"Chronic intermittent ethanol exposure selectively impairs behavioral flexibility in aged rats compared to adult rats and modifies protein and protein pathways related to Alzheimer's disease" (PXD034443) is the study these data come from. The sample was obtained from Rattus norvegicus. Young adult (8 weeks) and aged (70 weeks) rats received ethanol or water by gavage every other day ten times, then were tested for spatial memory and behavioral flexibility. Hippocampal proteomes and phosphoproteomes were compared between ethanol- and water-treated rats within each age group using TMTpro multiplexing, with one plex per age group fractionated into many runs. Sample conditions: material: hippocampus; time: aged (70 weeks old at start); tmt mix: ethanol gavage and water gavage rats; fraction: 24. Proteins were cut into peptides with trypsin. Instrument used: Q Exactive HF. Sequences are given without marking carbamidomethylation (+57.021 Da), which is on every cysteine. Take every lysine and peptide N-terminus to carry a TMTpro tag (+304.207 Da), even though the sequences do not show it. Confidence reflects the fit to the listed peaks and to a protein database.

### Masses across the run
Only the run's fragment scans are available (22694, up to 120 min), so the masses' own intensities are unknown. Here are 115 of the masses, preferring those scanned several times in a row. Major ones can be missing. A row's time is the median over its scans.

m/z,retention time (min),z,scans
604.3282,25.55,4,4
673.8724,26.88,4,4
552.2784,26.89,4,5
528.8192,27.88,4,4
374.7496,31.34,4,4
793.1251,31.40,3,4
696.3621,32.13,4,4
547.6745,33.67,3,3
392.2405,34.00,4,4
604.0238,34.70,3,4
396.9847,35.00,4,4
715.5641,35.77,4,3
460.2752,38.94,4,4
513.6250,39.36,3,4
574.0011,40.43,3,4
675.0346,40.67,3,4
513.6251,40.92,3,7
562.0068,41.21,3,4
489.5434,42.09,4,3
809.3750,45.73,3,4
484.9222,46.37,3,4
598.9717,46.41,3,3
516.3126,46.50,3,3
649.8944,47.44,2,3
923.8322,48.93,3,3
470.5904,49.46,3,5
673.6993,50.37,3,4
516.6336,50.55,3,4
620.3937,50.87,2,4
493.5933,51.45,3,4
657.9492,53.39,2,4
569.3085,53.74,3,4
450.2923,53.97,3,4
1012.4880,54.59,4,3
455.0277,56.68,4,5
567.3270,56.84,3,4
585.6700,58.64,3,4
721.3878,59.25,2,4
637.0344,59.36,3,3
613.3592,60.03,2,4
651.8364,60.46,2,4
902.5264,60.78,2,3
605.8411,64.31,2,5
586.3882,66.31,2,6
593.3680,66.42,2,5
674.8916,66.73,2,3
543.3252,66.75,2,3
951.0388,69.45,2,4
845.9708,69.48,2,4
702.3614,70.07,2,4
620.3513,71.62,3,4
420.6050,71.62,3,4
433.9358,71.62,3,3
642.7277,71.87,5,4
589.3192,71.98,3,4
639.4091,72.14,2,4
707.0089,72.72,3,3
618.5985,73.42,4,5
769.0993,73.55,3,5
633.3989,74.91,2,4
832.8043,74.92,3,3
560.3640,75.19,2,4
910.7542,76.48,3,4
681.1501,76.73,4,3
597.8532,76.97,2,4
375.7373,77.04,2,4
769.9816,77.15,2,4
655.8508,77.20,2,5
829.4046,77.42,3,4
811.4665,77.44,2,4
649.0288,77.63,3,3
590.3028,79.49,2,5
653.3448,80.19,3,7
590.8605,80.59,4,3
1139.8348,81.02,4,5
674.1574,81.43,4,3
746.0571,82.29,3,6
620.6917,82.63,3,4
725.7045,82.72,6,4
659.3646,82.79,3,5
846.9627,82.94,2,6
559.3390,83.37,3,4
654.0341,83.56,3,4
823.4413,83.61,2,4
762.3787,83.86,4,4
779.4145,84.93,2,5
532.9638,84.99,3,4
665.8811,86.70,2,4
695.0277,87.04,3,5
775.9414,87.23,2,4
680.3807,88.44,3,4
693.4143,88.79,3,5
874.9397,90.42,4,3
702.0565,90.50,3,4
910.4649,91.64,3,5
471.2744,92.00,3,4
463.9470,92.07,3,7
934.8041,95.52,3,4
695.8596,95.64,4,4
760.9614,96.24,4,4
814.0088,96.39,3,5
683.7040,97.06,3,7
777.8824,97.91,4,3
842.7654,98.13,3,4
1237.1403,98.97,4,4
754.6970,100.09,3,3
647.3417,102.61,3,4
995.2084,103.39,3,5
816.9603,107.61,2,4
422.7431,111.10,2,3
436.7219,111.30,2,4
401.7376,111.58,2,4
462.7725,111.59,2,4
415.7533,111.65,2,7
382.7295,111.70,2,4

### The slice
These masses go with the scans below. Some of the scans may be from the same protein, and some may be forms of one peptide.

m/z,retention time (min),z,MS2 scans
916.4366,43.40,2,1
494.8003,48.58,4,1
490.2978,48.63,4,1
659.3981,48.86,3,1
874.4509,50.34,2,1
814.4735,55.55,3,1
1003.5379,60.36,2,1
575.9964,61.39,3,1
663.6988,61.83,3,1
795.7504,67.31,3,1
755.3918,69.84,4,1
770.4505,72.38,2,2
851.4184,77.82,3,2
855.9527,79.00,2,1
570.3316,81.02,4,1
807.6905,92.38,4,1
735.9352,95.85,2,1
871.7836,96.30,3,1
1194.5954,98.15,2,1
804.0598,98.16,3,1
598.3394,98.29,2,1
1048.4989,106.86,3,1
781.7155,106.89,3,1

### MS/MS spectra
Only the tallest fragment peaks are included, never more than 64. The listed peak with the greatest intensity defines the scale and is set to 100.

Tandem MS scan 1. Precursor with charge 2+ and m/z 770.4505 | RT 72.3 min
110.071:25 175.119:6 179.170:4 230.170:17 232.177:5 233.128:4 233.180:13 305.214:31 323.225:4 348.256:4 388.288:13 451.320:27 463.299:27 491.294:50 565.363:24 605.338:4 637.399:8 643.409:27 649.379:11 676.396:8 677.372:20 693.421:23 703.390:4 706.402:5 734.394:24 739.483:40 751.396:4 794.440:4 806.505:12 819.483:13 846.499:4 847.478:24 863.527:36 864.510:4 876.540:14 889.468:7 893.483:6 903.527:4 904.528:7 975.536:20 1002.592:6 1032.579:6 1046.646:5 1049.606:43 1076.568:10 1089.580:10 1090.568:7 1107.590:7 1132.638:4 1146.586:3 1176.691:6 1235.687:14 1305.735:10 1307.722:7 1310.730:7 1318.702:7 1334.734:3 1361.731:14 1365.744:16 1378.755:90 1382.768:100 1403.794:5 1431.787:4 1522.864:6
Rank 1: WWGLQNK
Confidence: near certain, 99%
Fragment assignments:
110.071 25 none
175.119 6 none
179.170 4 none
230.170 17 none
232.177 5 none
233.128 4 none
233.180 13 none
305.214 31 cleaved tag
323.225 4 none
348.256 4 none
388.288 13 none
451.320 27 y(1)
463.299 27 a(1)
491.294 50 b(1)
565.363 24 y(2)
605.338 4 none
637.399 8 none
643.409 27 none
649.379 11 a(2)
676.396 8 y(3)-NH3
677.372 20 b(2)
693.421 23 y(3)
703.390 4 none
706.402 5 a(3)
734.394 24 b(3)
739.483 40 none
751.396 4 none
794.440 4 none
806.505 12 y(4)
819.483 13 a(4)
846.499 4 y(5)-NH3
847.478 24 b(4)
863.527 36 y(5)
864.510 4 none
876.540 14 none
889.468 7 none
893.483 6 none
903.527 4 none
904.528 7 none
975.536 20 b(5)
1002.592 6 none
1032.579 6 y(6)-NH3
1046.646 5 none
1049.606 43 y(6)
1076.568 10 none
1089.580 10 b(6)
1090.568 7 none
1107.590 7 none
1132.638 4 none
1146.586 3 none
1176.691 6 none
1235.687 14 none
1305.735 10 none
1307.722 7 none
1310.730 7 none
1318.702 7 none
1334.734 3 none
1361.731 14 none
1365.744 16 none
1378.755 90 none
1382.768 100 none
1403.794 5 none
1431.787 4 none
1522.864 6 none

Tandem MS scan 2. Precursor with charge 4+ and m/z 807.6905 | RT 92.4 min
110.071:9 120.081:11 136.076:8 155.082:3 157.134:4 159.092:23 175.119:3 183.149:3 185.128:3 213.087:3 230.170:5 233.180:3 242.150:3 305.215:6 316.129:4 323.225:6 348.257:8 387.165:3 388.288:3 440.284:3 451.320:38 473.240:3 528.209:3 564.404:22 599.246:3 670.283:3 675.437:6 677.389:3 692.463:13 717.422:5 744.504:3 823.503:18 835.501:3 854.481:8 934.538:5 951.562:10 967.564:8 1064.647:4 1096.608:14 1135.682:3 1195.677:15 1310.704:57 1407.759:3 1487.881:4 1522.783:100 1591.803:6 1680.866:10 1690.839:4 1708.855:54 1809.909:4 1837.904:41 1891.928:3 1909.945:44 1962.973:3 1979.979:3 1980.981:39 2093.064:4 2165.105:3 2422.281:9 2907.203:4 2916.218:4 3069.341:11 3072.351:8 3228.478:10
Rank 1: QVGQHIEVDPDWEAAIAIQMQLK
Confidence: near certain, 99%
Fragment assignments:
110.071 9 H immonium
120.081 11 none
136.076 8 none
155.082 3 none
157.134 4 int. AI-CO
159.092 23 W immonium
175.119 3 none
183.149 3 none
185.128 3 int. AI
213.087 3 int. DP
230.170 5 none
233.180 3 none
242.150 3 int. IQ
305.215 6 cleaved tag
316.129 4 int. WE
323.225 6 none
348.257 8 none
387.165 3 int. WEA
388.288 3 none
440.284 3 none
451.320 38 y(1)
473.240 3 none
528.209 3 int. PDWE
564.404 22 y(2)
599.246 3 int. PDWEA
670.283 3 int. PDWEAA
675.437 6 y(3)-NH3
677.389 3 none
692.463 13 y(3)
717.422 5 b(4)
744.504 3 none
823.503 18 y(4)
835.501 3 none
854.481 8 b(5)
934.538 5 y(5)-NH3
951.562 10 y(5)
967.564 8 b(6)
1064.647 4 y(6)
1096.608 14 b(7)
1135.682 3 y(7)
1195.677 15 b(8)
1310.704 57 b(9)
1407.759 3 b(10)
1487.881 4 none
1522.783 100 b(11)
1591.803 6 none
1680.866 10 a(12)
1690.839 4 b(12)-H2O
1708.855 54 b(12)
1809.909 4 a(13)
1837.904 41 b(13)
1891.928 3 b(14)-NH3
1909.945 44 none
1962.973 3 none
1979.979 3 b(15)
1980.981 39 none
2093.064 4 b(16)
2165.105 3 none
2422.281 9 none
2907.203 4 none
2916.218 4 none
3069.341 11 none
3072.351 8 none
3228.478 10 none

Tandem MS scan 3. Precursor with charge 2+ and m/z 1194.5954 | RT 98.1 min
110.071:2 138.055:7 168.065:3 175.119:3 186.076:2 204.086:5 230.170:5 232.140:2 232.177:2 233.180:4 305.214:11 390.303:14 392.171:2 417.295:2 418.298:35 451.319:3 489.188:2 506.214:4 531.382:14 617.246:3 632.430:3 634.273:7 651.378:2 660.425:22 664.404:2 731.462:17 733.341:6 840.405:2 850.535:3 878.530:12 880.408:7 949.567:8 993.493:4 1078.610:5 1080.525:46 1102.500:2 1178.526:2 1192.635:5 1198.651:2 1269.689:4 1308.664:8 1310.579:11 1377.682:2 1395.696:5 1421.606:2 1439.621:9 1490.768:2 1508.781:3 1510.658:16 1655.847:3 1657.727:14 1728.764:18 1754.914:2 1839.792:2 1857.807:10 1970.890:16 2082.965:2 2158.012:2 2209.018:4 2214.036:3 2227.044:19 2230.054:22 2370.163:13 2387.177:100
Rank 1: ILEAFAEDDSLFVQNCGR
Confidence: near certain, 99%
Fragment assignments:
110.071 2 none
138.055 7 none
168.065 3 none
175.119 3 y(1)
186.076 2 none
204.086 5 none
230.170 5 none
232.140 2 y(2)
232.177 2 none
233.180 4 none
305.214 11 cleaved tag
390.303 14 a(1)
392.171 2 y(3)
417.295 2 none
418.298 35 b(1)
451.319 3 none
489.188 2 y(4)-NH3
506.214 4 y(4)
531.382 14 b(2)
617.246 3 y(5)-NH3
632.430 3 a(3)
634.273 7 y(5)
651.378 2 none
660.425 22 b(3)
664.404 2 none
731.462 17 b(4)
733.341 6 y(6)
840.405 2 none
850.535 3 a(5)
878.530 12 b(5)
880.408 7 y(7)
949.567 8 b(6)
993.493 4 y(8)
1078.610 5 b(7)
1080.525 46 y(9)
1102.500 2 none
1178.526 2 y(10)-NH3
1192.635 5 none
1198.651 2 none
1269.689 4 none
1308.664 8 b(9)
1310.579 11 y(11)
1377.682 2 b(10)-H2O
1395.696 5 b(10)
1421.606 2 y(12)-H2O
1439.621 9 y(12)
1490.768 2 b(11)-H2O
1508.781 3 b(11)
1510.658 16 y(13)
1655.847 3 b(12)
1657.727 14 y(14)
1728.764 18 y(15)
1754.914 2 b(13)
1839.792 2 y(16)-H2O
1857.807 10 y(16)
1970.890 16 y(17)
2082.965 2 none
2158.012 2 none
2209.018 4 none
2214.036 3 none
2227.044 19 none
2230.054 22 none
2370.163 13 none
2387.177 100 none

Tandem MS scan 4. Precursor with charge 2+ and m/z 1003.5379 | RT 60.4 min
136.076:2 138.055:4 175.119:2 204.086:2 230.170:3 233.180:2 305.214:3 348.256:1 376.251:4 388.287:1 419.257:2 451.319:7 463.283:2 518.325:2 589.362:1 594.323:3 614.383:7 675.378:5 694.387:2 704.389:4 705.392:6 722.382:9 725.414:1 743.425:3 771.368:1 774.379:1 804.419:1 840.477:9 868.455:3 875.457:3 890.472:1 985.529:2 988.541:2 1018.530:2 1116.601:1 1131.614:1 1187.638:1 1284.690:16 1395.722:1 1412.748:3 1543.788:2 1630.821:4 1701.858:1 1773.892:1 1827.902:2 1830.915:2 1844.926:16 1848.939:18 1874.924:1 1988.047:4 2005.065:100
Rank 1: ASMQPAQIAEGAGITTR
Confidence: near certain, 99%
Fragment assignments:
136.076 2 none
138.055 4 none
175.119 2 y(1)
204.086 2 none
230.170 3 none
233.180 2 none
305.214 3 cleaved tag
348.256 1 a(1)
376.251 4 b(1)
388.287 1 none
419.257 2 none
451.319 7 none
463.283 2 b(2)
518.325 2 none
589.362 1 none
594.323 3 b(3)
614.383 7 none
675.378 5 y(7)
694.387 2 a(4)
704.389 4 none
705.392 6 none
722.382 9 b(4)
725.414 1 none
743.425 3 none
771.368 1 none
774.379 1 none
804.419 1 y(8)
840.477 9 none
868.455 3 none
875.457 3 y(9)
890.472 1 b(6)
985.529 2 none
988.541 2 y(10)
1018.530 2 b(7)
1116.601 1 y(11)
1131.614 1 b(8)
1187.638 1 y(12)
1284.690 16 y(13)
1395.722 1 y(14)-NH3
1412.748 3 y(14)
1543.788 2 y(15)
1630.821 4 y(16)
1701.858 1 none
1773.892 1 none
1827.902 2 none
1830.915 2 none
1844.926 16 none
1848.939 18 none
1874.924 1 none
1988.047 4 none
2005.065 100 none

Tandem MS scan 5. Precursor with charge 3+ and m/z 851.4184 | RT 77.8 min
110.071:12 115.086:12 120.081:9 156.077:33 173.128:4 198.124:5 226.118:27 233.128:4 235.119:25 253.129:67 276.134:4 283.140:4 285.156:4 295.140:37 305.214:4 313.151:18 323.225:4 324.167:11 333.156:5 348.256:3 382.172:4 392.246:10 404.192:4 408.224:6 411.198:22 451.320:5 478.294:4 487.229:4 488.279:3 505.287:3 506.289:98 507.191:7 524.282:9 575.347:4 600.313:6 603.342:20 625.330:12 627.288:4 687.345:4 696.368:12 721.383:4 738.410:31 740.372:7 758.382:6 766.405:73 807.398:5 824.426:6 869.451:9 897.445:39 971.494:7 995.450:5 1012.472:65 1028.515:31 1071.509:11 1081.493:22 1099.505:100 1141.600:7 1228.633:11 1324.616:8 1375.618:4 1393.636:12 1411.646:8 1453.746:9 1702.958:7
Rank 1: SNPYMDSPQSIGFQATISAPH
Confidence: near certain, 99%
Fragment assignments:
110.071 12 H immonium
115.086 12 none
120.081 9 F immonium
156.077 33 y(1)
173.128 4 none
198.124 5 int. PQ-CO
226.118 27 int. PQ
233.128 4 none
235.119 25 y(2)-H2O
253.129 67 y(2)
276.134 4 int. FQ
283.140 4 none
285.156 4 none
295.140 37 int. SPQ-H2O
305.214 4 cleaved tag
313.151 18 int. SPQ
323.225 4 none
324.167 11 y(3)
333.156 5 int. GFQ
348.256 3 none
382.172 4 none
392.246 10 b(1)
404.192 4 int. GFQA
408.224 6 none
411.198 22 y(4)
451.320 5 none
478.294 4 a(2)
487.229 4 none
488.279 3 b(2)-H2O
505.287 3 none
506.289 98 b(2)
507.191 7 int. PYMD
524.282 9 y(5)
575.347 4 a(3)
600.313 6 none
603.342 20 b(3)
625.330 12 y(6)
627.288 4 none
687.345 4 none
696.368 12 y(7)
721.383 4 none
738.410 31 a(4)
740.372 7 none
758.382 6 none
766.405 73 b(4)
807.398 5 y(8)-NH3
824.426 6 y(8)
869.451 9 a(5)
897.445 39 b(5)
971.494 7 y(9)
995.450 5 b(6)-NH3
1012.472 65 b(6)
1028.515 31 y(10)
1071.509 11 a(7)
1081.493 22 b(7)-H2O
1099.505 100 b(7)
1141.600 7 y(11)
1228.633 11 y(12)
1324.616 8 b(9)
1375.618 4 none
1393.636 12 b(10)-H2O
1411.646 8 b(10)
1453.746 9 y(14)
1702.958 7 none

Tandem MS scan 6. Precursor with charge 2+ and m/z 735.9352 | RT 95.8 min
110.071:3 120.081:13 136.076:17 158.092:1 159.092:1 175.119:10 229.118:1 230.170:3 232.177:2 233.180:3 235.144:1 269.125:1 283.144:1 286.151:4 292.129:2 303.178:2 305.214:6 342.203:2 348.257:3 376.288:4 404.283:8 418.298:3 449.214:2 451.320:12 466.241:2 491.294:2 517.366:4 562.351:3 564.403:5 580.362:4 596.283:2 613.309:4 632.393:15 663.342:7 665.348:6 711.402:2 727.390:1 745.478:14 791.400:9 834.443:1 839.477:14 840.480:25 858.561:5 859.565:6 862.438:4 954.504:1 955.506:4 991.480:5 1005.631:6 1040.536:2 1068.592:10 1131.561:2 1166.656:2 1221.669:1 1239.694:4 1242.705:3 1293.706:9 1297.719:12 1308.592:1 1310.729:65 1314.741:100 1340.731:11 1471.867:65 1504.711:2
Rank 1: VLDLIFYQR
Confidence: near certain, 99%
Fragment assignments:
110.071 3 none
120.081 13 F immonium
136.076 17 Y immonium
158.092 1 y(1)-NH3
159.092 1 none
175.119 10 y(1)
229.118 1 none
230.170 3 none
232.177 2 none
233.180 3 none
235.144 1 none
269.125 1 none
283.144 1 none
286.151 4 y(2)-NH3
292.129 2 none
303.178 2 y(2)
305.214 6 cleaved tag
342.203 2 int. LDL
348.257 3 none
376.288 4 a(1)
404.283 8 b(1)
418.298 3 none
449.214 2 y(3)-NH3
451.320 12 none
466.241 2 y(3)
491.294 2 none
517.366 4 b(2)
562.351 3 none
564.403 5 none
580.362 4 none
596.283 2 y(4)-NH3
613.309 4 y(4)
632.393 15 b(3)
663.342 7 none
665.348 6 none
711.402 2 none
727.390 1 none
745.478 14 b(4)
791.400 9 none
834.443 1 none
839.477 14 y(6)
840.480 25 none
858.561 5 b(5)
859.565 6 none
862.438 4 none
954.504 1 y(7)
955.506 4 none
991.480 5 none
1005.631 6 b(6)
1040.536 2 none
1068.592 10 none
1131.561 2 none
1166.656 2 none
1221.669 1 none
1239.694 4 none
1242.705 3 none
1293.706 9 none
1297.719 12 none
1308.592 1 none
1310.729 65 none
1314.741 100 none
1340.731 11 none
1471.867 65 none
1504.711 2 none

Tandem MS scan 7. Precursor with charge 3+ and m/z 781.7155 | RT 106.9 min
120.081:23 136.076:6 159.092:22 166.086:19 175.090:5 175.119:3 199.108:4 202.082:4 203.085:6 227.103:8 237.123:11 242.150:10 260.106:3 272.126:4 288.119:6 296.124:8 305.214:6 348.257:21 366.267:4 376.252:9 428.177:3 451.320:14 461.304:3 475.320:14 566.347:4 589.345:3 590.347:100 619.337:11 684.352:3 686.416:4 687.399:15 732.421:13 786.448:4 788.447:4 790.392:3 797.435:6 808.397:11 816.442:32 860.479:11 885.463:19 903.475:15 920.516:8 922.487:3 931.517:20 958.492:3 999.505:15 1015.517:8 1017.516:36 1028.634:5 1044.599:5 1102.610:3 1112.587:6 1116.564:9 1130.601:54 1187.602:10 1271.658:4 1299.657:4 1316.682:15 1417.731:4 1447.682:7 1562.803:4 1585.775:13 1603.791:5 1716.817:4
Rank 1: AVDPESNLWTEGMLQMAF
Confidence: near certain, 99%
Fragment assignments:
120.081 23 F immonium
136.076 6 none
159.092 22 W immonium
166.086 19 y(1)
175.090 5 int. MA-CO
175.119 3 none
199.108 4 int. PE-CO
202.082 4 int. SN
203.085 6 int. MA
227.103 8 int. PE
237.123 11 y(2)
242.150 10 int. LQ
260.106 3 int. QM
272.126 4 none
288.119 6 int. TEG
296.124 8 none
305.214 6 cleaved tag
348.257 21 a(1)
366.267 4 none
376.252 9 b(1)
428.177 3 int. PESN
451.320 14 none
461.304 3 none
475.320 14 b(2)
566.347 4 none
589.345 3 none
590.347 100 b(3)
619.337 11 none
684.352 3 none
686.416 4 none
687.399 15 b(4)
732.421 13 none
786.448 4 none
788.447 4 a(5)
790.392 3 none
797.435 6 none
808.397 11 none
816.442 32 b(5)
860.479 11 none
885.463 19 b(6)-H2O
903.475 15 b(6)
920.516 8 none
922.487 3 none
931.517 20 none
958.492 3 none
999.505 15 b(7)-H2O
1015.517 8 none
1017.516 36 b(7)
1028.634 5 none
1044.599 5 none
1102.610 3 a(8)
1112.587 6 b(8)-H2O
1116.564 9 none
1130.601 54 b(8)
1187.602 10 none
1271.658 4 none
1299.657 4 b(9)-NH3
1316.682 15 b(9)
1417.731 4 b(10)
1447.682 7 none
1562.803 4 none
1585.775 13 b(12)-H2O
1603.791 5 b(12)
1716.817 4 b(13)-H2O

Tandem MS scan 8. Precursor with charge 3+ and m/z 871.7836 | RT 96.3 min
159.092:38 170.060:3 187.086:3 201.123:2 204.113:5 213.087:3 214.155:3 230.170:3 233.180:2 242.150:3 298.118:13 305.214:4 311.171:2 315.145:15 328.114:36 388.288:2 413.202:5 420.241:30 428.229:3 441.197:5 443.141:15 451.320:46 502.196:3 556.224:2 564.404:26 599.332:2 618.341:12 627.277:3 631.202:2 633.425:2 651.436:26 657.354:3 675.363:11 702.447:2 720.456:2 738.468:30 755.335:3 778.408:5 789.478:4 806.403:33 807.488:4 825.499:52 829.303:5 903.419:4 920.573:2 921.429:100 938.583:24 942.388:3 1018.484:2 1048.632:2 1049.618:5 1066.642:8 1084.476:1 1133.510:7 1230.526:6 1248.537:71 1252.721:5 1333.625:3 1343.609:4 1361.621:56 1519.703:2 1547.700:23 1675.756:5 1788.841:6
Rank 1: DPTGMDPDDIWQLSSSLK
Confidence: near certain, 99%
Fragment assignments:
159.092 38 W immonium
170.060 3 none
187.086 3 none
201.123 2 int. LS
204.113 5 none
213.087 3 int. DP
214.155 3 int. QL-CO
230.170 3 none
233.180 2 none
242.150 3 int. QL
298.118 13 none
305.214 4 cleaved tag
311.171 2 none
315.145 15 int. WQ
328.114 36 int. DPD
388.288 2 none
413.202 5 none
420.241 30 b(1)
428.229 3 int. IWQ
441.197 5 int. PDDI
443.141 15 int. DPDD
451.320 46 y(1)
502.196 3 int. PTGMD
556.224 2 none
564.404 26 y(2)
599.332 2 none
618.341 12 b(3)
627.277 3 int. PDDIW
631.202 2 none
633.425 2 y(3)-H2O
651.436 26 y(3)
657.354 3 b(4)-H2O
675.363 11 b(4)
702.447 2 none
720.456 2 y(4)-H2O
738.468 30 y(4)
755.335 3 int. PDDIWQ
778.408 5 a(5)
789.478 4 none
806.403 33 b(5)
807.488 4 y(5)-H2O
825.499 52 y(5)
829.303 5 none
903.419 4 b(6)-H2O
920.573 2 y(6)-H2O
921.429 100 b(6)
938.583 24 y(6)
942.388 3 none
1018.484 2 b(7)
1048.632 2 y(7)-H2O
1049.618 5 y(7)-NH3
1066.642 8 y(7)
1084.476 1 none
1133.510 7 b(8)
1230.526 6 b(9)-H2O
1248.537 71 b(9)
1252.721 5 y(8)
1333.625 3 a(10)
1343.609 4 b(10)-H2O
1361.621 56 b(10)
1519.703 2 a(11)
1547.700 23 b(11)
1675.756 5 b(12)
1788.841 6 b(13)

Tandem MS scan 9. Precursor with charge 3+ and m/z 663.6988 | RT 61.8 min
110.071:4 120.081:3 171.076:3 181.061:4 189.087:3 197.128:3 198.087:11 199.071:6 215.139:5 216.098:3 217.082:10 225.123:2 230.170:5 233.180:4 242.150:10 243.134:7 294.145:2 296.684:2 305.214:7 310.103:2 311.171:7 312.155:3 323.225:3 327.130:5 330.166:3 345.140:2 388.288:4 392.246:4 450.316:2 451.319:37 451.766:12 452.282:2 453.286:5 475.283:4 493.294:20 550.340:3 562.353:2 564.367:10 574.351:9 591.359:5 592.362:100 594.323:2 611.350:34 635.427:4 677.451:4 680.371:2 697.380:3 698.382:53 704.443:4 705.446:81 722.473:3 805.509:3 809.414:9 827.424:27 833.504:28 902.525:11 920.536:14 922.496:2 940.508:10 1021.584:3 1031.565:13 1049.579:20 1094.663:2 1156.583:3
Rank 1: STVLQSELESCK
Confidence: near certain, 99%
Fragment assignments:
110.071 4 none
120.081 3 none
171.076 3 none
181.061 4 none
189.087 3 int. SE-CO
197.128 3 none
198.087 11 int. QS-H2O
199.071 6 int. SE-H2O
215.139 5 int. EL-CO
216.098 3 int. QS
217.082 10 int. SE
225.123 2 int. EL-H2O
230.170 5 none
233.180 4 none
242.150 10 int. LQ
243.134 7 int. EL
294.145 2 none
296.684 2 none
305.214 7 cleaved tag
310.103 2 none
311.171 7 none
312.155 3 int. SEL-H2O
323.225 3 none
327.130 5 int. QSE-H2O
330.166 3 int. SEL
345.140 2 int. QSE
388.288 4 none
392.246 4 b(1)
450.316 2 none
451.319 37 y(1)
451.766 12 none
452.282 2 none
453.286 5 none
475.283 4 b(2)-H2O
493.294 20 b(2)
550.340 3 none
562.353 2 none
564.367 10 a(3)
574.351 9 b(3)-H2O
591.359 5 none
592.362 100 b(3)
594.323 2 y(2)-NH3
611.350 34 y(2)
635.427 4 none
677.451 4 a(4)
680.371 2 y(3)-H2O
697.380 3 none
698.382 53 y(3)
704.443 4 none
705.446 81 b(4)
722.473 3 none
805.509 3 a(5)
809.414 9 y(4)-H2O
827.424 27 y(4)
833.504 28 b(5)
902.525 11 b(6)-H2O
920.536 14 b(6)
922.496 2 y(5)-H2O
940.508 10 y(5)
1021.584 3 a(7)
1031.565 13 b(7)-H2O
1049.579 20 b(7)
1094.663 2 none
1156.583 3 y(7)

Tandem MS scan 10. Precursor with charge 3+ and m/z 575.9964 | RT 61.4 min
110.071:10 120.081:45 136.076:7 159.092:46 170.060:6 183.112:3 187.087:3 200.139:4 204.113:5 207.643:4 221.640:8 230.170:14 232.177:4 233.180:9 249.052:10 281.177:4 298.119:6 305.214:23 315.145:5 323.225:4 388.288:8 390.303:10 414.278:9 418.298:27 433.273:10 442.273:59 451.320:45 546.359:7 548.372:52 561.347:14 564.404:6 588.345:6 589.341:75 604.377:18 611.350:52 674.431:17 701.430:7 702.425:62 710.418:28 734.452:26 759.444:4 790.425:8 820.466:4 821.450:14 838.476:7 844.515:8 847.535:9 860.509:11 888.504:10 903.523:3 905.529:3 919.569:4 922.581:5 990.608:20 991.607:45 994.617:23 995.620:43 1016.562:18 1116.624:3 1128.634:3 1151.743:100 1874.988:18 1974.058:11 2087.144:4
Rank 1: HFLWQVCK
Confidence: near certain, 99%
Fragment assignments:
110.071 10 H immonium
120.081 45 F immonium
136.076 7 none
159.092 46 W immonium
170.060 6 none
183.112 3 none
187.087 3 none
200.139 4 none
204.113 5 none
207.643 4 none
221.640 8 b(1)++
230.170 14 none
232.177 4 none
233.180 9 none
249.052 10 none
281.177 4 none
298.119 6 none
305.214 23 cleaved tag
315.145 5 int. WQ
323.225 4 none
388.288 8 none
390.303 10 none
414.278 9 a(1)
418.298 27 none
433.273 10 none
442.273 59 b(1)
451.320 45 y(1)
546.359 7 none
548.372 52 none
561.347 14 a(2)
564.404 6 none
588.345 6 none
589.341 75 b(2)
604.377 18 none
611.350 52 y(2)
674.431 17 a(3)
701.430 7 none
702.425 62 b(3)
710.418 28 y(3)
734.452 26 none
759.444 4 none
790.425 8 none
820.466 4 y(4)-H2O
821.450 14 y(4)-NH3
838.476 7 y(4)
844.515 8 none
847.535 9 none
860.509 11 a(4)
888.504 10 b(4)
903.523 3 none
905.529 3 none
919.569 4 none
922.581 5 none
990.608 20 none
991.607 45 none
994.617 23 none
995.620 43 none
1016.562 18 b(5)
1116.624 3 none
1128.634 3 none
1151.743 100 none
1874.988 18 none
1974.058 11 none
2087.144 4 none

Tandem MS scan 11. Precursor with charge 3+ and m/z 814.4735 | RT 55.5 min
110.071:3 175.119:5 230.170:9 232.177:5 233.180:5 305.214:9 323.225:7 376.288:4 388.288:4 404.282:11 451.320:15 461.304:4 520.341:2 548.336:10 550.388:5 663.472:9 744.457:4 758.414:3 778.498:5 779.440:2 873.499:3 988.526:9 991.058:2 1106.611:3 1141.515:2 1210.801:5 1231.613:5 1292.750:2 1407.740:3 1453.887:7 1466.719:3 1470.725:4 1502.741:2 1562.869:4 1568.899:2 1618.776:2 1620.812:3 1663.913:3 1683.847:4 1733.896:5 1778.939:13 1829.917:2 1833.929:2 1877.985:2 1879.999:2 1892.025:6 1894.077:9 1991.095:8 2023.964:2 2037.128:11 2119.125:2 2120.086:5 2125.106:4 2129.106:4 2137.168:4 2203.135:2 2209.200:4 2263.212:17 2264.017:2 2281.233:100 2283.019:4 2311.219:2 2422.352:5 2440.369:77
Rank 1: VGSPVEDNEKDLVK
Confidence: near certain, 99%
Fragment assignments:
110.071 3 none
175.119 5 none
230.170 9 none
232.177 5 none
233.180 5 none
305.214 9 cleaved tag
323.225 7 none
376.288 4 a(1)
388.288 4 none
404.282 11 b(1)
451.320 15 y(1)
461.304 4 b(2)
520.341 2 a(3)
548.336 10 b(3)
550.388 5 y(2)
663.472 9 y(3)
744.457 4 b(5)
758.414 3 none
778.498 5 y(4)
779.440 2 none
873.499 3 b(6)
988.526 9 b(7)
991.058 2 y(12)++
1106.611 3 none
1141.515 2 none
1210.801 5 y(5)
1231.613 5 b(9)
1292.750 2 none
1407.740 3 none
1453.887 7 y(7)
1466.719 3 none
1470.725 4 none
1502.741 2 none
1562.869 4 none
1568.899 2 y(8)
1618.776 2 none
1620.812 3 none
1663.913 3 b(10)
1683.847 4 none
1733.896 5 none
1778.939 13 b(11)
1829.917 2 none
1833.929 2 none
1877.985 2 none
1879.999 2 none
1892.025 6 b(12)
1894.077 9 y(11)
1991.095 8 b(13)
2023.964 2 none
2037.128 11 none
2119.125 2 none
2120.086 5 none
2125.106 4 none
2129.106 4 none
2137.168 4 none
2203.135 2 none
2209.200 4 none
2263.212 17 none
2264.017 2 none
2281.233 100 none
2283.019 4 none
2311.219 2 none
2422.352 5 none
2440.369 77 none

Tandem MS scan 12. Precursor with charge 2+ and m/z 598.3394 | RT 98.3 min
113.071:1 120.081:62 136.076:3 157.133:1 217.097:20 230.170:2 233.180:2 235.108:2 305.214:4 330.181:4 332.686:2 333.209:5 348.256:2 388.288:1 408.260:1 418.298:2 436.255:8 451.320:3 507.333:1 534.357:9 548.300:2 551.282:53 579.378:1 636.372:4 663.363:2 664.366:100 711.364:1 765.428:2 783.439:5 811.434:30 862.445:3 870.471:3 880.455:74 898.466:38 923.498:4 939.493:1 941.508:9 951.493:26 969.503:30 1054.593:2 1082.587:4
Rank 1: DMITWIL
Confidence: toss-up, 50%
Lower-ranked matches: MDITWIL, long shot, 20%
Fragment assignments (best match):
113.071 1 none
120.081 62 none
136.076 3 none
157.133 1 none
217.097 20 none
230.170 2 none
233.180 2 none
235.108 2 none
305.214 4 cleaved tag
330.181 4 none
332.686 2 none
333.209 5 none
348.256 2 none
388.288 1 none
408.260 1 none
418.298 2 none
436.255 8 none
451.320 3 none
507.333 1 none
534.357 9 none
548.300 2 none
551.282 53 b(2)
579.378 1 none
636.372 4 a(3)
663.363 2 none
664.366 100 b(3)
711.364 1 none
765.428 2 b(4)
783.439 5 none
811.434 30 none
862.445 3 none
870.471 3 none
880.455 74 none
898.466 38 none
923.498 4 a(5)
939.493 1 none
941.508 9 none
951.493 26 b(5)
969.503 30 none
1054.593 2 none
1082.587 4 none

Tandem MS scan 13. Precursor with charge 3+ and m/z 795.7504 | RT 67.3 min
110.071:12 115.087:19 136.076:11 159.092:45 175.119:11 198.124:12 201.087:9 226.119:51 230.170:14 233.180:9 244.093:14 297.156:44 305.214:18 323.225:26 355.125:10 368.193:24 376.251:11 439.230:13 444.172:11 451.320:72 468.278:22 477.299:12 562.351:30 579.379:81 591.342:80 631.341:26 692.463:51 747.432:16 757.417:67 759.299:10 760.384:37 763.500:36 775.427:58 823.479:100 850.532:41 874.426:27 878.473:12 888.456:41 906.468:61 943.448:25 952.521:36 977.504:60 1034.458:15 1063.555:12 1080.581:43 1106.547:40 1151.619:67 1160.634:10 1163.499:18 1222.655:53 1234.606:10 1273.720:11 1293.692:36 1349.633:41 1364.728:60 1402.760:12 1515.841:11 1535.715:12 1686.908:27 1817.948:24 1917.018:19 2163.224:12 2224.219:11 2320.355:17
Rank 1: ATNPSMAEQDWSAIQK
Confidence: near certain, 99%
Fragment assignments:
110.071 12 none
115.087 19 none
136.076 11 none
159.092 45 W immonium
175.119 11 none
198.124 12 none
201.087 9 int. AE
226.119 51 none
230.170 14 none
233.180 9 none
244.093 14 int. QD
297.156 44 none
305.214 18 cleaved tag
323.225 26 none
355.125 10 none
368.193 24 none
376.251 11 b(1)
439.230 13 none
444.172 11 int. AEQD
451.320 72 y(1)
468.278 22 none
477.299 12 b(2)
562.351 30 y(2)-NH3
579.379 81 y(2)
591.342 80 b(3)
631.341 26 y(8)-H2O++
692.463 51 y(3)
747.432 16 a(5)
757.417 67 b(5)-H2O
759.299 10 none
760.384 37 none
763.500 36 y(4)
775.427 58 b(5)
823.479 100 none
850.532 41 y(5)
874.426 27 none
878.473 12 a(6)
888.456 41 b(6)-H2O
906.468 61 b(6)
943.448 25 none
952.521 36 none
977.504 60 b(7)
1034.458 15 none
1063.555 12 none
1080.581 43 none
1106.547 40 b(8)
1151.619 67 none
1160.634 10 none
1163.499 18 none
1222.655 53 none
1234.606 10 b(9)
1273.720 11 none
1293.692 36 none
1349.633 41 b(10)
1364.728 60 none
1402.760 12 none
1515.841 11 none
1535.715 12 b(11)
1686.908 27 none
1817.948 24 none
1917.018 19 none
2163.224 12 none
2224.219 11 none
2320.355 17 none

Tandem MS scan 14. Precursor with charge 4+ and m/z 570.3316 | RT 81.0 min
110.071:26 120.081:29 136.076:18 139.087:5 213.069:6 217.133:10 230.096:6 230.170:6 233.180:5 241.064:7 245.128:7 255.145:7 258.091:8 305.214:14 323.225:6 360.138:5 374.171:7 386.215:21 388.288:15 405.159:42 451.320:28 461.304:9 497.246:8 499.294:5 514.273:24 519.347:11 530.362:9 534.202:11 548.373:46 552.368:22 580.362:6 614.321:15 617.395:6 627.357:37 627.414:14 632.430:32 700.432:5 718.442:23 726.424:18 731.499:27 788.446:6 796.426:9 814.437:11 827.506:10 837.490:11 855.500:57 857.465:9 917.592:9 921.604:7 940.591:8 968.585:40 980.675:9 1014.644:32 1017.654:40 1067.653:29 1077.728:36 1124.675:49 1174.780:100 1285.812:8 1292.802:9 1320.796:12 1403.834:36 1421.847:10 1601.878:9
Rank 1: VGGVTHLVGPVTMVLQGGPR
Confidence: near certain, 99%
Fragment assignments:
110.071 26 H immonium
120.081 29 none
136.076 18 none
139.087 5 none
213.069 6 none
217.133 10 none
230.096 6 none
230.170 6 none
233.180 5 none
241.064 7 none
245.128 7 none
255.145 7 y(2)-NH3
258.091 8 none
305.214 14 cleaved tag
323.225 6 none
360.138 5 none
374.171 7 none
386.215 21 y(4)
388.288 15 none
405.159 42 none
451.320 28 none
461.304 9 b(2)
497.246 8 y(5)-NH3
499.294 5 none
514.273 24 y(5)
519.347 11 none
530.362 9 none
534.202 11 none
548.373 46 none
552.368 22 none
580.362 6 none
614.321 15 none
617.395 6 b(4)
627.357 37 y(6)
627.414 14 none
632.430 32 none
700.432 5 b(5)-H2O
718.442 23 b(5)
726.424 18 y(7)
731.499 27 none
788.446 6 none
796.426 9 none
814.437 11 none
827.506 10 a(6)
837.490 11 b(6)-H2O
855.500 57 b(6)
857.465 9 y(8)
917.592 9 none
921.604 7 none
940.591 8 a(7)
968.585 40 b(7)
980.675 9 none
1014.644 32 none
1017.654 40 none
1067.653 29 b(8)
1077.728 36 none
1124.675 49 b(9)
1174.780 100 none
1285.812 8 none
1292.802 9 a(11)
1320.796 12 b(11)
1403.834 36 b(12)-H2O
1421.847 10 b(12)
1601.878 9 none

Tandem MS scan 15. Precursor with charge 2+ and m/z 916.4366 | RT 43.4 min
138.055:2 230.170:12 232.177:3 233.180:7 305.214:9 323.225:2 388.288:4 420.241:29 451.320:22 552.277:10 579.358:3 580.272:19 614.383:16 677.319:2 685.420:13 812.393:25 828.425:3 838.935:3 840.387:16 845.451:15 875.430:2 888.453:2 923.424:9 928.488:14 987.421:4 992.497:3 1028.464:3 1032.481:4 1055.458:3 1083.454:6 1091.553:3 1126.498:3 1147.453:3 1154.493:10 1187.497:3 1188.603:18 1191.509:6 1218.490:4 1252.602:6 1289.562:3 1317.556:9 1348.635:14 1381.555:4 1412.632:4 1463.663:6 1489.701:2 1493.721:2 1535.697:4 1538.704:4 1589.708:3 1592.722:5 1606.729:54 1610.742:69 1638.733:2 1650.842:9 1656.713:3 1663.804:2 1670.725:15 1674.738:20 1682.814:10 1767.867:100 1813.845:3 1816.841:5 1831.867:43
Rank 1: DCPYM[+15.9949]CAYK
Confidence: near certain, 99%
Fragment assignments:
138.055 2 none
230.170 12 none
232.177 3 none
233.180 7 none
305.214 9 cleaved tag
323.225 2 none
388.288 4 none
420.241 29 b(1)
451.320 22 y(1)
552.277 10 a(2)
579.358 3 none
580.272 19 b(2)
614.383 16 y(2)
677.319 2 b(3)
685.420 13 y(3)
812.393 25 a(4)
828.425 3 y(4)-NH3
838.935 3 none
840.387 16 b(4)
845.451 15 y(4)
875.430 2 none
888.453 2 none
923.424 9 b(5)-CH4SO
928.488 14 y(5)-CH4SO
987.421 4 b(5)
992.497 3 none
1028.464 3 none
1032.481 4 none
1055.458 3 none
1083.454 6 b(6)-CH4SO
1091.553 3 y(6)-CH4SO
1126.498 3 none
1147.453 3 b(6)
1154.493 10 b(7)-CH4SO
1187.497 3 none
1188.603 18 y(7)-CH4SO
1191.509 6 none
1218.490 4 b(7)
1252.602 6 y(7)
1289.562 3 none
1317.556 9 b(8)-CH4SO
1348.635 14 y(8)-CH4SO
1381.555 4 b(8)
1412.632 4 y(8)
1463.663 6 none
1489.701 2 none
1493.721 2 none
1535.697 4 none
1538.704 4 none
1589.708 3 none
1592.722 5 none
1606.729 54 none
1610.742 69 none
1638.733 2 none
1650.842 9 none
1656.713 3 none
1663.804 2 none
1670.725 15 none
1674.738 20 none
1682.814 10 none
1767.867 100 none
1813.845 3 none
1816.841 5 none
1831.867 43 prec

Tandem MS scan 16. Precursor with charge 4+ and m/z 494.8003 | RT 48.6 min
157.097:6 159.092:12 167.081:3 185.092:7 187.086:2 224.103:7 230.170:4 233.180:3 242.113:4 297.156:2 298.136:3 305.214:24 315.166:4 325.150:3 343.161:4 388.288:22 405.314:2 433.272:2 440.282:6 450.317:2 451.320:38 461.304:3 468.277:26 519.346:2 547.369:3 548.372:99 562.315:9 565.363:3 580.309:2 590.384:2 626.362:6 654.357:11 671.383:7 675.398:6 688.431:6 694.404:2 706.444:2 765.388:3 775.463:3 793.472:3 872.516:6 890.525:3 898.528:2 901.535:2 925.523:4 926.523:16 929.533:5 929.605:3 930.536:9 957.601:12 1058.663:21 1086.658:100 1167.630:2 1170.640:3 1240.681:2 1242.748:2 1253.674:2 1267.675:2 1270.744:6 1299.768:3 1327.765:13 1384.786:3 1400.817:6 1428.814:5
Rank 1: YWKPSGTPK
Confidence: near certain, 99%
Fragment assignments:
157.097 6 int. PS-CO
159.092 12 W immonium
167.081 3 int. PS-H2O
185.092 7 int. PS
187.086 2 none
224.103 7 int. PSG-H2O
230.170 4 none
233.180 3 none
242.113 4 int. PSG
297.156 2 none
298.136 3 none
305.214 24 cleaved tag
315.166 4 none
325.150 3 none
343.161 4 int. PSGT
388.288 22 none
405.314 2 none
433.272 2 none
440.282 6 a(1)
450.317 2 none
451.320 38 y(1)
461.304 3 none
468.277 26 b(1)
519.346 2 none
547.369 3 none
548.372 99 y(2)
562.315 9 none
565.363 3 none
580.309 2 none
590.384 2 none
626.362 6 a(2)
654.357 11 b(2)
671.383 7 none
675.398 6 none
688.431 6 y(4)-H2O
694.404 2 none
706.444 2 y(4)
765.388 3 none
775.463 3 y(5)-H2O
793.472 3 y(5)
872.516 6 y(6)-H2O
890.525 3 y(6)
898.528 2 none
901.535 2 none
925.523 4 none
926.523 16 none
929.533 5 none
929.605 3 none
930.536 9 none
957.601 12 none
1058.663 21 a(3)
1086.658 100 b(3)
1167.630 2 none
1170.640 3 none
1240.681 2 none
1242.748 2 a(5)
1253.674 2 none
1267.675 2 none
1270.744 6 b(5)
1299.768 3 a(6)
1327.765 13 b(6)
1384.786 3 none
1400.817 6 a(7)
1428.814 5 b(7)

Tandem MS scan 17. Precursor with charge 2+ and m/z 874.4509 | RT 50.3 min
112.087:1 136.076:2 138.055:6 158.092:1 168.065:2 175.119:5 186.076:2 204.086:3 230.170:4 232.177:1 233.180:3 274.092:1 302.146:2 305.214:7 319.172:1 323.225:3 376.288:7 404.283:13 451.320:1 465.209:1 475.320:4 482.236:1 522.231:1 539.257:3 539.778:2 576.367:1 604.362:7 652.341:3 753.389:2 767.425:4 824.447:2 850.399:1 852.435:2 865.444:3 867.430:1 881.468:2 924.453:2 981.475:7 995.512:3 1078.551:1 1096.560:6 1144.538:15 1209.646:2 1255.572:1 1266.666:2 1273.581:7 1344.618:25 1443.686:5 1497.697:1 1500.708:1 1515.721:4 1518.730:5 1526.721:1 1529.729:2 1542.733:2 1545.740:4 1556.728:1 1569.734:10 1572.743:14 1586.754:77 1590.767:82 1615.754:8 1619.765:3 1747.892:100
Rank 1: VAEYGGNTLGYGSR
Confidence: near certain, 99%
Fragment assignments:
112.087 1 R-NH3 immonium
136.076 2 Y immonium
138.055 6 none
158.092 1 y(1)-NH3
168.065 2 none
175.119 5 y(1)
186.076 2 none
204.086 3 none
230.170 4 none
232.177 1 none
233.180 3 none
274.092 1 none
302.146 2 y(3)-NH3
305.214 7 cleaved tag
319.172 1 y(3)
323.225 3 none
376.288 7 a(1)
404.283 13 b(1)
451.320 1 none
465.209 1 y(4)-NH3
475.320 4 b(2)
482.236 1 y(4)
522.231 1 y(5)-NH3
539.257 3 y(5)
539.778 2 none
576.367 1 a(3)
604.362 7 b(3)
652.341 3 y(6)
753.389 2 y(7)
767.425 4 b(4)
824.447 2 b(5)
850.399 1 y(8)-NH3
852.435 2 none
865.444 3 prec-H2O++
867.430 1 y(8)
881.468 2 b(6)
924.453 2 y(9)
981.475 7 y(10)
995.512 3 b(7)
1078.551 1 b(8)-H2O
1096.560 6 b(8)
1144.538 15 y(11)
1209.646 2 b(9)
1255.572 1 y(12)-H2O
1266.666 2 b(10)
1273.581 7 y(12)
1344.618 25 y(13)
1443.686 5 none
1497.697 1 none
1500.708 1 none
1515.721 4 none
1518.730 5 none
1526.721 1 none
1529.729 2 none
1542.733 2 none
1545.740 4 none
1556.728 1 none
1569.734 10 none
1572.743 14 none
1586.754 77 none
1590.767 82 none
1615.754 8 none
1619.765 3 none
1747.892 100 prec

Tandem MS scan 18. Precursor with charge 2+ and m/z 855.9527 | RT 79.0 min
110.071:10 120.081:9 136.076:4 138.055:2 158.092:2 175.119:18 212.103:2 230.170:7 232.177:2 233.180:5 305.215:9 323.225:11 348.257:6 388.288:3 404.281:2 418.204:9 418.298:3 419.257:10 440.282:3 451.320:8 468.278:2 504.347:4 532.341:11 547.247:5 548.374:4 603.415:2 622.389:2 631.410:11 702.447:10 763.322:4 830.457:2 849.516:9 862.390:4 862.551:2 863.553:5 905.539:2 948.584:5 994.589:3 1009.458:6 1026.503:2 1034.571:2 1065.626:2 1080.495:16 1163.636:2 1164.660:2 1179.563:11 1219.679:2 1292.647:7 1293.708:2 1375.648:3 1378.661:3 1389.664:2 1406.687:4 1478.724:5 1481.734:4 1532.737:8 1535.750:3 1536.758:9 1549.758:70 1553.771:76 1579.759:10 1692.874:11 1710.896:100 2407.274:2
Rank 1: NLVAFVSEEAGDR
Confidence: near certain, 99%
Fragment assignments:
110.071 10 none
120.081 9 F immonium
136.076 4 none
138.055 2 none
158.092 2 y(1)-NH3
175.119 18 y(1)
212.103 2 none
230.170 7 none
232.177 2 none
233.180 5 none
305.215 9 cleaved tag
323.225 11 none
348.257 6 none
388.288 3 none
404.281 2 none
418.204 9 y(4)
418.298 3 none
419.257 10 b(1)
440.282 3 none
451.320 8 none
468.278 2 none
504.347 4 a(2)
532.341 11 b(2)
547.247 5 y(5)
548.374 4 none
603.415 2 a(3)
622.389 2 none
631.410 11 b(3)
702.447 10 b(4)
763.322 4 y(7)
830.457 2 none
849.516 9 b(5)
862.390 4 y(8)
862.551 2 none
863.553 5 none
905.539 2 none
948.584 5 b(6)
994.589 3 none
1009.458 6 y(9)
1026.503 2 none
1034.571 2 none
1065.626 2 none
1080.495 16 y(10)
1163.636 2 none
1164.660 2 b(8)
1179.563 11 y(11)
1219.679 2 none
1292.647 7 y(12)
1293.708 2 b(9)
1375.648 3 none
1378.661 3 none
1389.664 2 none
1406.687 4 none
1478.724 5 none
1481.734 4 none
1532.737 8 none
1535.750 3 none
1536.758 9 none
1549.758 70 none
1553.771 76 none
1579.759 10 none
1692.874 11 none
1710.896 100 prec
2407.274 2 none

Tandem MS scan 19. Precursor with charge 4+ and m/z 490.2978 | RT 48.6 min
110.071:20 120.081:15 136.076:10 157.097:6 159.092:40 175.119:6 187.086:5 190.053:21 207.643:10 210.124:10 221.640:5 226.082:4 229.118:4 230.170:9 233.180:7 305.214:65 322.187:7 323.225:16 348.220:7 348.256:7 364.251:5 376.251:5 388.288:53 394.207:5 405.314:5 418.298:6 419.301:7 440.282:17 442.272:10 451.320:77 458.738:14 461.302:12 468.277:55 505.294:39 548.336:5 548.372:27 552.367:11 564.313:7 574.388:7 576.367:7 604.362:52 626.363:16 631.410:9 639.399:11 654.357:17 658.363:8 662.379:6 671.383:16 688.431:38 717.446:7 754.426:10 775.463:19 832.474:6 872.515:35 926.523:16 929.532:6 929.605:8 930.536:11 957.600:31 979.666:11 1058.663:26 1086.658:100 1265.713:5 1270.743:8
Relative to scan 16, the neutral mass is about 18.01 Da lighter. Shared peaks include that scan's b(1), b(2), b(3), b(5), y(1) and y(2). Shifted by that mass: scan 16's y(4) to 688.431, y(5) to 775.463, y(6) to 872.515.
Rank 1: YWKPSGT[-18.0106]PK
Confidence: very likely, 90%
Fragment assignments:
110.071 20 none
120.081 15 none
136.076 10 Y immonium
157.097 6 none
159.092 40 W immonium
175.119 6 none
187.086 5 none
190.053 21 none
207.643 10 none
210.124 10 none
221.640 5 none
226.082 4 none
229.118 4 none
230.170 9 none
233.180 7 none
305.214 65 cleaved tag
322.187 7 none
323.225 16 none
348.220 7 none
348.256 7 none
364.251 5 none
376.251 5 none
388.288 53 none
394.207 5 none
405.314 5 none
418.298 6 none
419.301 7 none
440.282 17 a(1)
442.272 10 none
451.320 77 y(1)
458.738 14 none
461.302 12 none
468.277 55 b(1)
505.294 39 none
548.336 5 none
548.372 27 y(2)
552.367 11 none
564.313 7 none
574.388 7 none
576.367 7 none
604.362 52 none
626.363 16 a(2)
631.410 9 y(3)
639.399 11 none
654.357 17 b(2)
658.363 8 none
662.379 6 none
671.383 16 none
688.431 38 y(4)
717.446 7 none
754.426 10 b(8)++
775.463 19 y(5)
832.474 6 none
872.515 35 y(6)
926.523 16 none
929.532 6 none
929.605 8 none
930.536 11 none
957.600 31 none
979.666 11 none
1058.663 26 a(3)
1086.658 100 b(3)
1265.713 5 none
1270.743 8 b(5)

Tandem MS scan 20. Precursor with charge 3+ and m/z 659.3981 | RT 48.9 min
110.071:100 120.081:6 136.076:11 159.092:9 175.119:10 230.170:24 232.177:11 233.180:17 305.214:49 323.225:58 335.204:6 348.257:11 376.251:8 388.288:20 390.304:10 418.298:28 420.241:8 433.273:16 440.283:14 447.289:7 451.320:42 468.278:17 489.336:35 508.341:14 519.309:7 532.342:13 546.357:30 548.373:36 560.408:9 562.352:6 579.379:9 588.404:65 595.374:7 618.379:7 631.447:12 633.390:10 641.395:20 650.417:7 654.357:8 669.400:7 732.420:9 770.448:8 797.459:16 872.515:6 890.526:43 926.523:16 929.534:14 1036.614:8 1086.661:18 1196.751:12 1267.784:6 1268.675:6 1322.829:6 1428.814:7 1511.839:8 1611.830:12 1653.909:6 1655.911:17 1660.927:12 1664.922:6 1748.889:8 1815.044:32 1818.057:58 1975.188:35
Same neutral mass as scan 16, in a different charge state and at about the same time. Recurring here: that scan's b(1), b(2), b(3), b(7), y(1), y(2) and y(6).
Rank 1: YWKPSGTPK
Confidence: near certain, 99%
Fragment assignments:
110.071 100 none
120.081 6 none
136.076 11 Y immonium
159.092 9 W immonium
175.119 10 none
230.170 24 none
232.177 11 none
233.180 17 none
305.214 49 cleaved tag
323.225 58 none
335.204 6 none
348.257 11 none
376.251 8 none
388.288 20 none
390.304 10 none
418.298 28 none
420.241 8 none
433.273 16 none
440.283 14 a(1)
447.289 7 none
451.320 42 y(1)
468.278 17 b(1)
489.336 35 none
508.341 14 none
519.309 7 none
532.342 13 none
546.357 30 none
548.373 36 y(2)
560.408 9 none
562.352 6 none
579.379 9 none
588.404 65 none
595.374 7 none
618.379 7 none
631.447 12 none
633.390 10 none
641.395 20 none
650.417 7 none
654.357 8 b(2)
669.400 7 none
732.420 9 none
770.448 8 none
797.459 16 none
872.515 6 y(6)-H2O
890.526 43 y(6)
926.523 16 none
929.534 14 none
1036.614 8 none
1086.661 18 b(3)
1196.751 12 none
1267.784 6 none
1268.675 6 none
1322.829 6 y(7)
1428.814 7 b(7)
1511.839 8 none
1611.830 12 none
1653.909 6 none
1655.911 17 none
1660.927 12 none
1664.922 6 none
1748.889 8 none
1815.044 32 none
1818.057 58 none
1975.188 35 none

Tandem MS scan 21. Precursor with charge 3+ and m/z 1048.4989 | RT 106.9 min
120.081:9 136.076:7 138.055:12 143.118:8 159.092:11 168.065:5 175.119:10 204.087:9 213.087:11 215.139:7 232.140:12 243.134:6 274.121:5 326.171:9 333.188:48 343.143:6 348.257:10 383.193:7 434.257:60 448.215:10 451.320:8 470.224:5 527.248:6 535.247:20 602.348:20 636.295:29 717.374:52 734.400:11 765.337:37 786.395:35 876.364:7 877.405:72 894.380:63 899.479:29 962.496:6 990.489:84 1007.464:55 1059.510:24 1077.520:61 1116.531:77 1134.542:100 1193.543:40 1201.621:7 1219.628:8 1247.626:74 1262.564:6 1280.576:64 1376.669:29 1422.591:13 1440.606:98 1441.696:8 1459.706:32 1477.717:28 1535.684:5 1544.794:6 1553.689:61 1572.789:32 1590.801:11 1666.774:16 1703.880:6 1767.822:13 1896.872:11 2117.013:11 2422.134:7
Rank 1: EPADCLSGIETLLCSWLEETSDTGR
Confidence: near certain, 99%
Fragment assignments:
120.081 9 none
136.076 7 none
138.055 12 none
143.118 8 none
159.092 11 W immonium
168.065 5 none
175.119 10 y(1)
204.087 9 none
213.087 11 none
215.139 7 int. TL
232.140 12 y(2)
243.134 6 int. IE
274.121 5 int. CL
326.171 9 none
333.188 48 y(3)
343.143 6 none
348.257 10 none
383.193 7 none
434.257 60 b(1)
448.215 10 y(4)
451.320 8 none
470.224 5 none
527.248 6 none
535.247 20 y(5)
602.348 20 b(3)
636.295 29 y(6)
717.374 52 b(4)
734.400 11 none
765.337 37 y(7)
786.395 35 none
876.364 7 y(8)-H2O
877.405 72 b(5)
894.380 63 y(8)
899.479 29 none
962.496 6 a(6)
990.489 84 b(6)
1007.464 55 y(9)
1059.510 24 b(7)-H2O
1077.520 61 b(7)
1116.531 77 b(8)-H2O
1134.542 100 b(8)
1193.543 40 y(10)
1201.621 7 none
1219.628 8 a(9)
1247.626 74 b(9)
1262.564 6 y(11)-H2O
1280.576 64 y(11)
1376.669 29 b(10)
1422.591 13 y(12)-H2O
1440.606 98 y(12)
1441.696 8 none
1459.706 32 b(11)-H2O
1477.717 28 b(11)
1535.684 5 y(13)-H2O
1544.794 6 none
1553.689 61 y(13)
1572.789 32 b(12)-H2O
1590.801 11 b(12)
1666.774 16 y(14)
1703.880 6 b(13)
1767.822 13 y(15)
1896.872 11 y(16)
2117.013 11 none
2422.134 7 none

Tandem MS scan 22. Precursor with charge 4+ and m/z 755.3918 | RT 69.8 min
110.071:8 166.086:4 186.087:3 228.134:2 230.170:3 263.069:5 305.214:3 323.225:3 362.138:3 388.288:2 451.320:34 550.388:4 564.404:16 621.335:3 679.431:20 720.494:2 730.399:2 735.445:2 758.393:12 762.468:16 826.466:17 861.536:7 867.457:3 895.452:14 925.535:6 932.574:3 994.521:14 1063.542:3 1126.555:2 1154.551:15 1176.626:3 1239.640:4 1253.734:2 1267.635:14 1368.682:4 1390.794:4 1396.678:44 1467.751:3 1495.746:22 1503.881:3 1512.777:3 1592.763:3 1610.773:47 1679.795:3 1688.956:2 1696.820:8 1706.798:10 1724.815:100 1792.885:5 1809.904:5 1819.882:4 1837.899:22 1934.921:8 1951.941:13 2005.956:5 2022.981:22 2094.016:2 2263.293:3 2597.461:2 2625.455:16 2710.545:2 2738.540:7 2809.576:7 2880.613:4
Rank 1: AGGMHHVCIEVDNINAAVM[+15.9949]DLK
Confidence: near certain, 99%
Fragment assignments:
110.071 8 H immonium
166.086 4 none
186.087 3 int. NA
228.134 2 int. NI
230.170 3 none
263.069 5 int. M[+15.9949]D
305.214 3 cleaved tag
323.225 3 none
362.138 3 int. VM[+15.9949]D
388.288 2 none
451.320 34 y(1)
550.388 4 none
564.404 16 y(2)
621.335 3 b(4)
679.431 20 y(3)
720.494 2 none
730.399 2 a(5)
735.445 2 none
758.393 12 b(5)
762.468 16 y(4)-CH4SO
826.466 17 y(4)
861.536 7 y(5)-CH4SO
867.457 3 y(13)-H2O++
895.452 14 b(6)
925.535 6 y(5)
932.574 3 y(6)-CH4SO
994.521 14 b(7)
1063.542 3 none
1126.555 2 a(8)
1154.551 15 b(8)
1176.626 3 none
1239.640 4 a(9)
1253.734 2 none
1267.635 14 b(9)
1368.682 4 a(10)
1390.794 4 none
1396.678 44 b(10)
1467.751 3 a(11)
1495.746 22 b(11)
1503.881 3 none
1512.777 3 none
1592.763 3 b(12)-H2O
1610.773 47 b(12)
1679.795 3 none
1688.956 2 none
1696.820 8 a(13)
1706.798 10 b(13)-H2O
1724.815 100 b(13)
1792.885 5 none
1809.904 5 a(14)
1819.882 4 b(14)-H2O
1837.899 22 b(14)
1934.921 8 b(15)-NH3
1951.941 13 b(15)
2005.956 5 b(16)-NH3
2022.981 22 b(16)
2094.016 2 b(17)
2263.293 3 none
2597.461 2 none
2625.455 16 none
2710.545 2 none
2738.540 7 none
2809.576 7 none
2880.613 4 none

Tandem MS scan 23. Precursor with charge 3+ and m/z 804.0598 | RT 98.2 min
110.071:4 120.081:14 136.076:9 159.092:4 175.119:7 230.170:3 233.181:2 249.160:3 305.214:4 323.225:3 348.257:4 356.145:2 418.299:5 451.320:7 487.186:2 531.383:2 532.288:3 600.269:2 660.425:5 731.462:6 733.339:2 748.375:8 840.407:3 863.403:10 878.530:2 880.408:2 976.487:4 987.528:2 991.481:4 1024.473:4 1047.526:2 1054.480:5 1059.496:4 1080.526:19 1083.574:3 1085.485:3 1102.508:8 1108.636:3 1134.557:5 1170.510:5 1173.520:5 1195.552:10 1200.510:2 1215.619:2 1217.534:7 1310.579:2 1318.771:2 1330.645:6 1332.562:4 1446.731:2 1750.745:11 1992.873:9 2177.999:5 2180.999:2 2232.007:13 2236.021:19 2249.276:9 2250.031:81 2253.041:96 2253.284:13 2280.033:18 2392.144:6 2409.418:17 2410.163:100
Compared with scan 3, the neutral mass is about 21.98 Da heavier. Shared peaks include scan 3's b(2), b(3), b(4), b(5), y(1), y(6), y(7) and y(9). Shifted by that mass: that scan's b(9) to 1330.645, y(11) to 1332.562, y(15) to 1750.745, y(17) to 1992.873.
Rank 1: ILEAFAEDDSLFVQNCGR, carrying a sodium ion in place of a proton (+21.982 Da) at an undetermined site
Confidence: very likely, 90%
Fragment assignments:
110.071 4 none
120.081 14 F immonium
136.076 9 none
159.092 4 none
175.119 7 y(1)
230.170 3 none
233.181 2 none
249.160 3 none
305.214 4 cleaved tag
323.225 3 none
348.257 4 none
356.145 2 none
418.299 5 b(1)
451.320 7 none
487.186 2 none
531.383 2 b(2)
532.288 3 none
600.269 2 none
660.425 5 b(3)
731.462 6 b(4)
733.339 2 y(6)
748.375 8 none
840.407 3 none
863.403 10 none
878.530 2 b(5)
880.408 2 y(7)
976.487 4 none
987.528 2 none
991.481 4 none
1024.473 4 none
1047.526 2 none
1054.480 5 none
1059.496 4 none
1080.526 19 y(9)
1083.574 3 none
1085.485 3 none
1102.508 8 none
1108.636 3 none
1134.557 5 none
1170.510 5 none
1173.520 5 none
1195.552 10 y(10)
1200.510 2 none
1215.619 2 b(8)
1217.534 7 none
1310.579 2 none
1318.771 2 none
1330.645 6 b(9)
1332.562 4 y(11)
1446.731 2 none
1750.745 11 y(15)
1992.873 9 y(17)
2177.999 5 none
2180.999 2 none
2232.007 13 none
2236.021 19 none
2249.276 9 none
2250.031 81 none
2253.041 96 none
2253.284 13 none
2280.033 18 none
2392.144 6 none
2409.418 17 none
2410.163 100 prec

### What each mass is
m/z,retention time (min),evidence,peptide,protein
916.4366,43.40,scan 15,DCPYM[+15.9949]CAYK,Pitpna
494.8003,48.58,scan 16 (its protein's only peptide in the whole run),YWKPSGTPK,Mgll (rests on one peptide)
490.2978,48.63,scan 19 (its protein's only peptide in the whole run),YWKPSGT[-18.0106]PK,Mgll (rests on one peptide)
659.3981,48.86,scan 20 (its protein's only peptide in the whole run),YWKPSGTPK,Mgll (rests on one peptide)
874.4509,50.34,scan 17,VAEYGGNTLGYGSR,Hectd4
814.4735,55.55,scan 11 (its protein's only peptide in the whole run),VGSPVEDNEKDLVK,Psmd4 (rests on one peptide)
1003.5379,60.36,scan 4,ASMQPAQIAEGAGITTR,Numa1
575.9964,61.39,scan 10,HFLWQVCK,Hectd4
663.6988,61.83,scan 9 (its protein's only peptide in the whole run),STVLQSELESCK,Rabggta (rests on one peptide)
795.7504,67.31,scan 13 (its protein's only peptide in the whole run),ATNPSMAEQDWSAIQK,Gga2 (rests on one peptide)
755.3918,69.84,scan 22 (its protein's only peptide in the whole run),AGGMHHVCIEVDNINAAVM[+15.9949]DLK,Mcee (rests on one peptide)
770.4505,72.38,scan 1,WWGLQNK,Pitpna
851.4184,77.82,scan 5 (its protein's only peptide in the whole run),SNPYMDSPQSIGFQATISAPH,Pcmt1 (rests on one peptide)
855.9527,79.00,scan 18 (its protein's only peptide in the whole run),NLVAFVSEEAGDR,Psmg3 (rests on one peptide)
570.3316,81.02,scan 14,VGGVTHLVGPVTMVLQGGPR,Hectd4
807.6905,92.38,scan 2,QVGQHIEVDPDWEAAIAIQMQLK,Ubr1
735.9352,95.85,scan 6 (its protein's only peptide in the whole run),VLDLIFYQR,Arhgef11 (rests on one peptide)
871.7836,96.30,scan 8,DPTGMDPDDIWQLSSSLK,Spcs2
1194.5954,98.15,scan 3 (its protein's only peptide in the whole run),ILEAFAEDDSLFVQNCGR,Prex1 (rests on one peptide)
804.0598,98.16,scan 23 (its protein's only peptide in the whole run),"ILEAFAEDDSLFVQNCGR, carrying a sodium ion in place of a proton (+21.982 Da) at an undetermined site",Prex1 (rests on one peptide)
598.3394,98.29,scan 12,DMITWIL (uncertain),"Ubr1, if the peptide is right"
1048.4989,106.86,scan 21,EPADCLSGIETLLCSWLEETSDTGR,Hectd4
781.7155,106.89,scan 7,AVDPESNLWTEGMLQMAF,Ubr1

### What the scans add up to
- Scans 1 and 15: 2 peptides of Phosphatidylinositol transfer protein alpha isoform (Pitpna, P16446). These scans cover residues 187-195 and 203-209 of its 271 residues.
- Scans 2 and 7: 2 peptides of E3 ubiquitin-protein ligase (Ubr1, D5MTG9). These scans cover residues 521-543 and 898-915 of its 1757 residues. Scan 12 may belong here too.
- Scans 10, 14, 17 and 21: 4 peptides of HECT domain E3 ubiquitin protein ligase 4 (Hectd4, A0A8I5ZZM0). These scans cover residues 271-295, 1207-1220, 1723-1742 and 4164-4171 of its 4506 residues.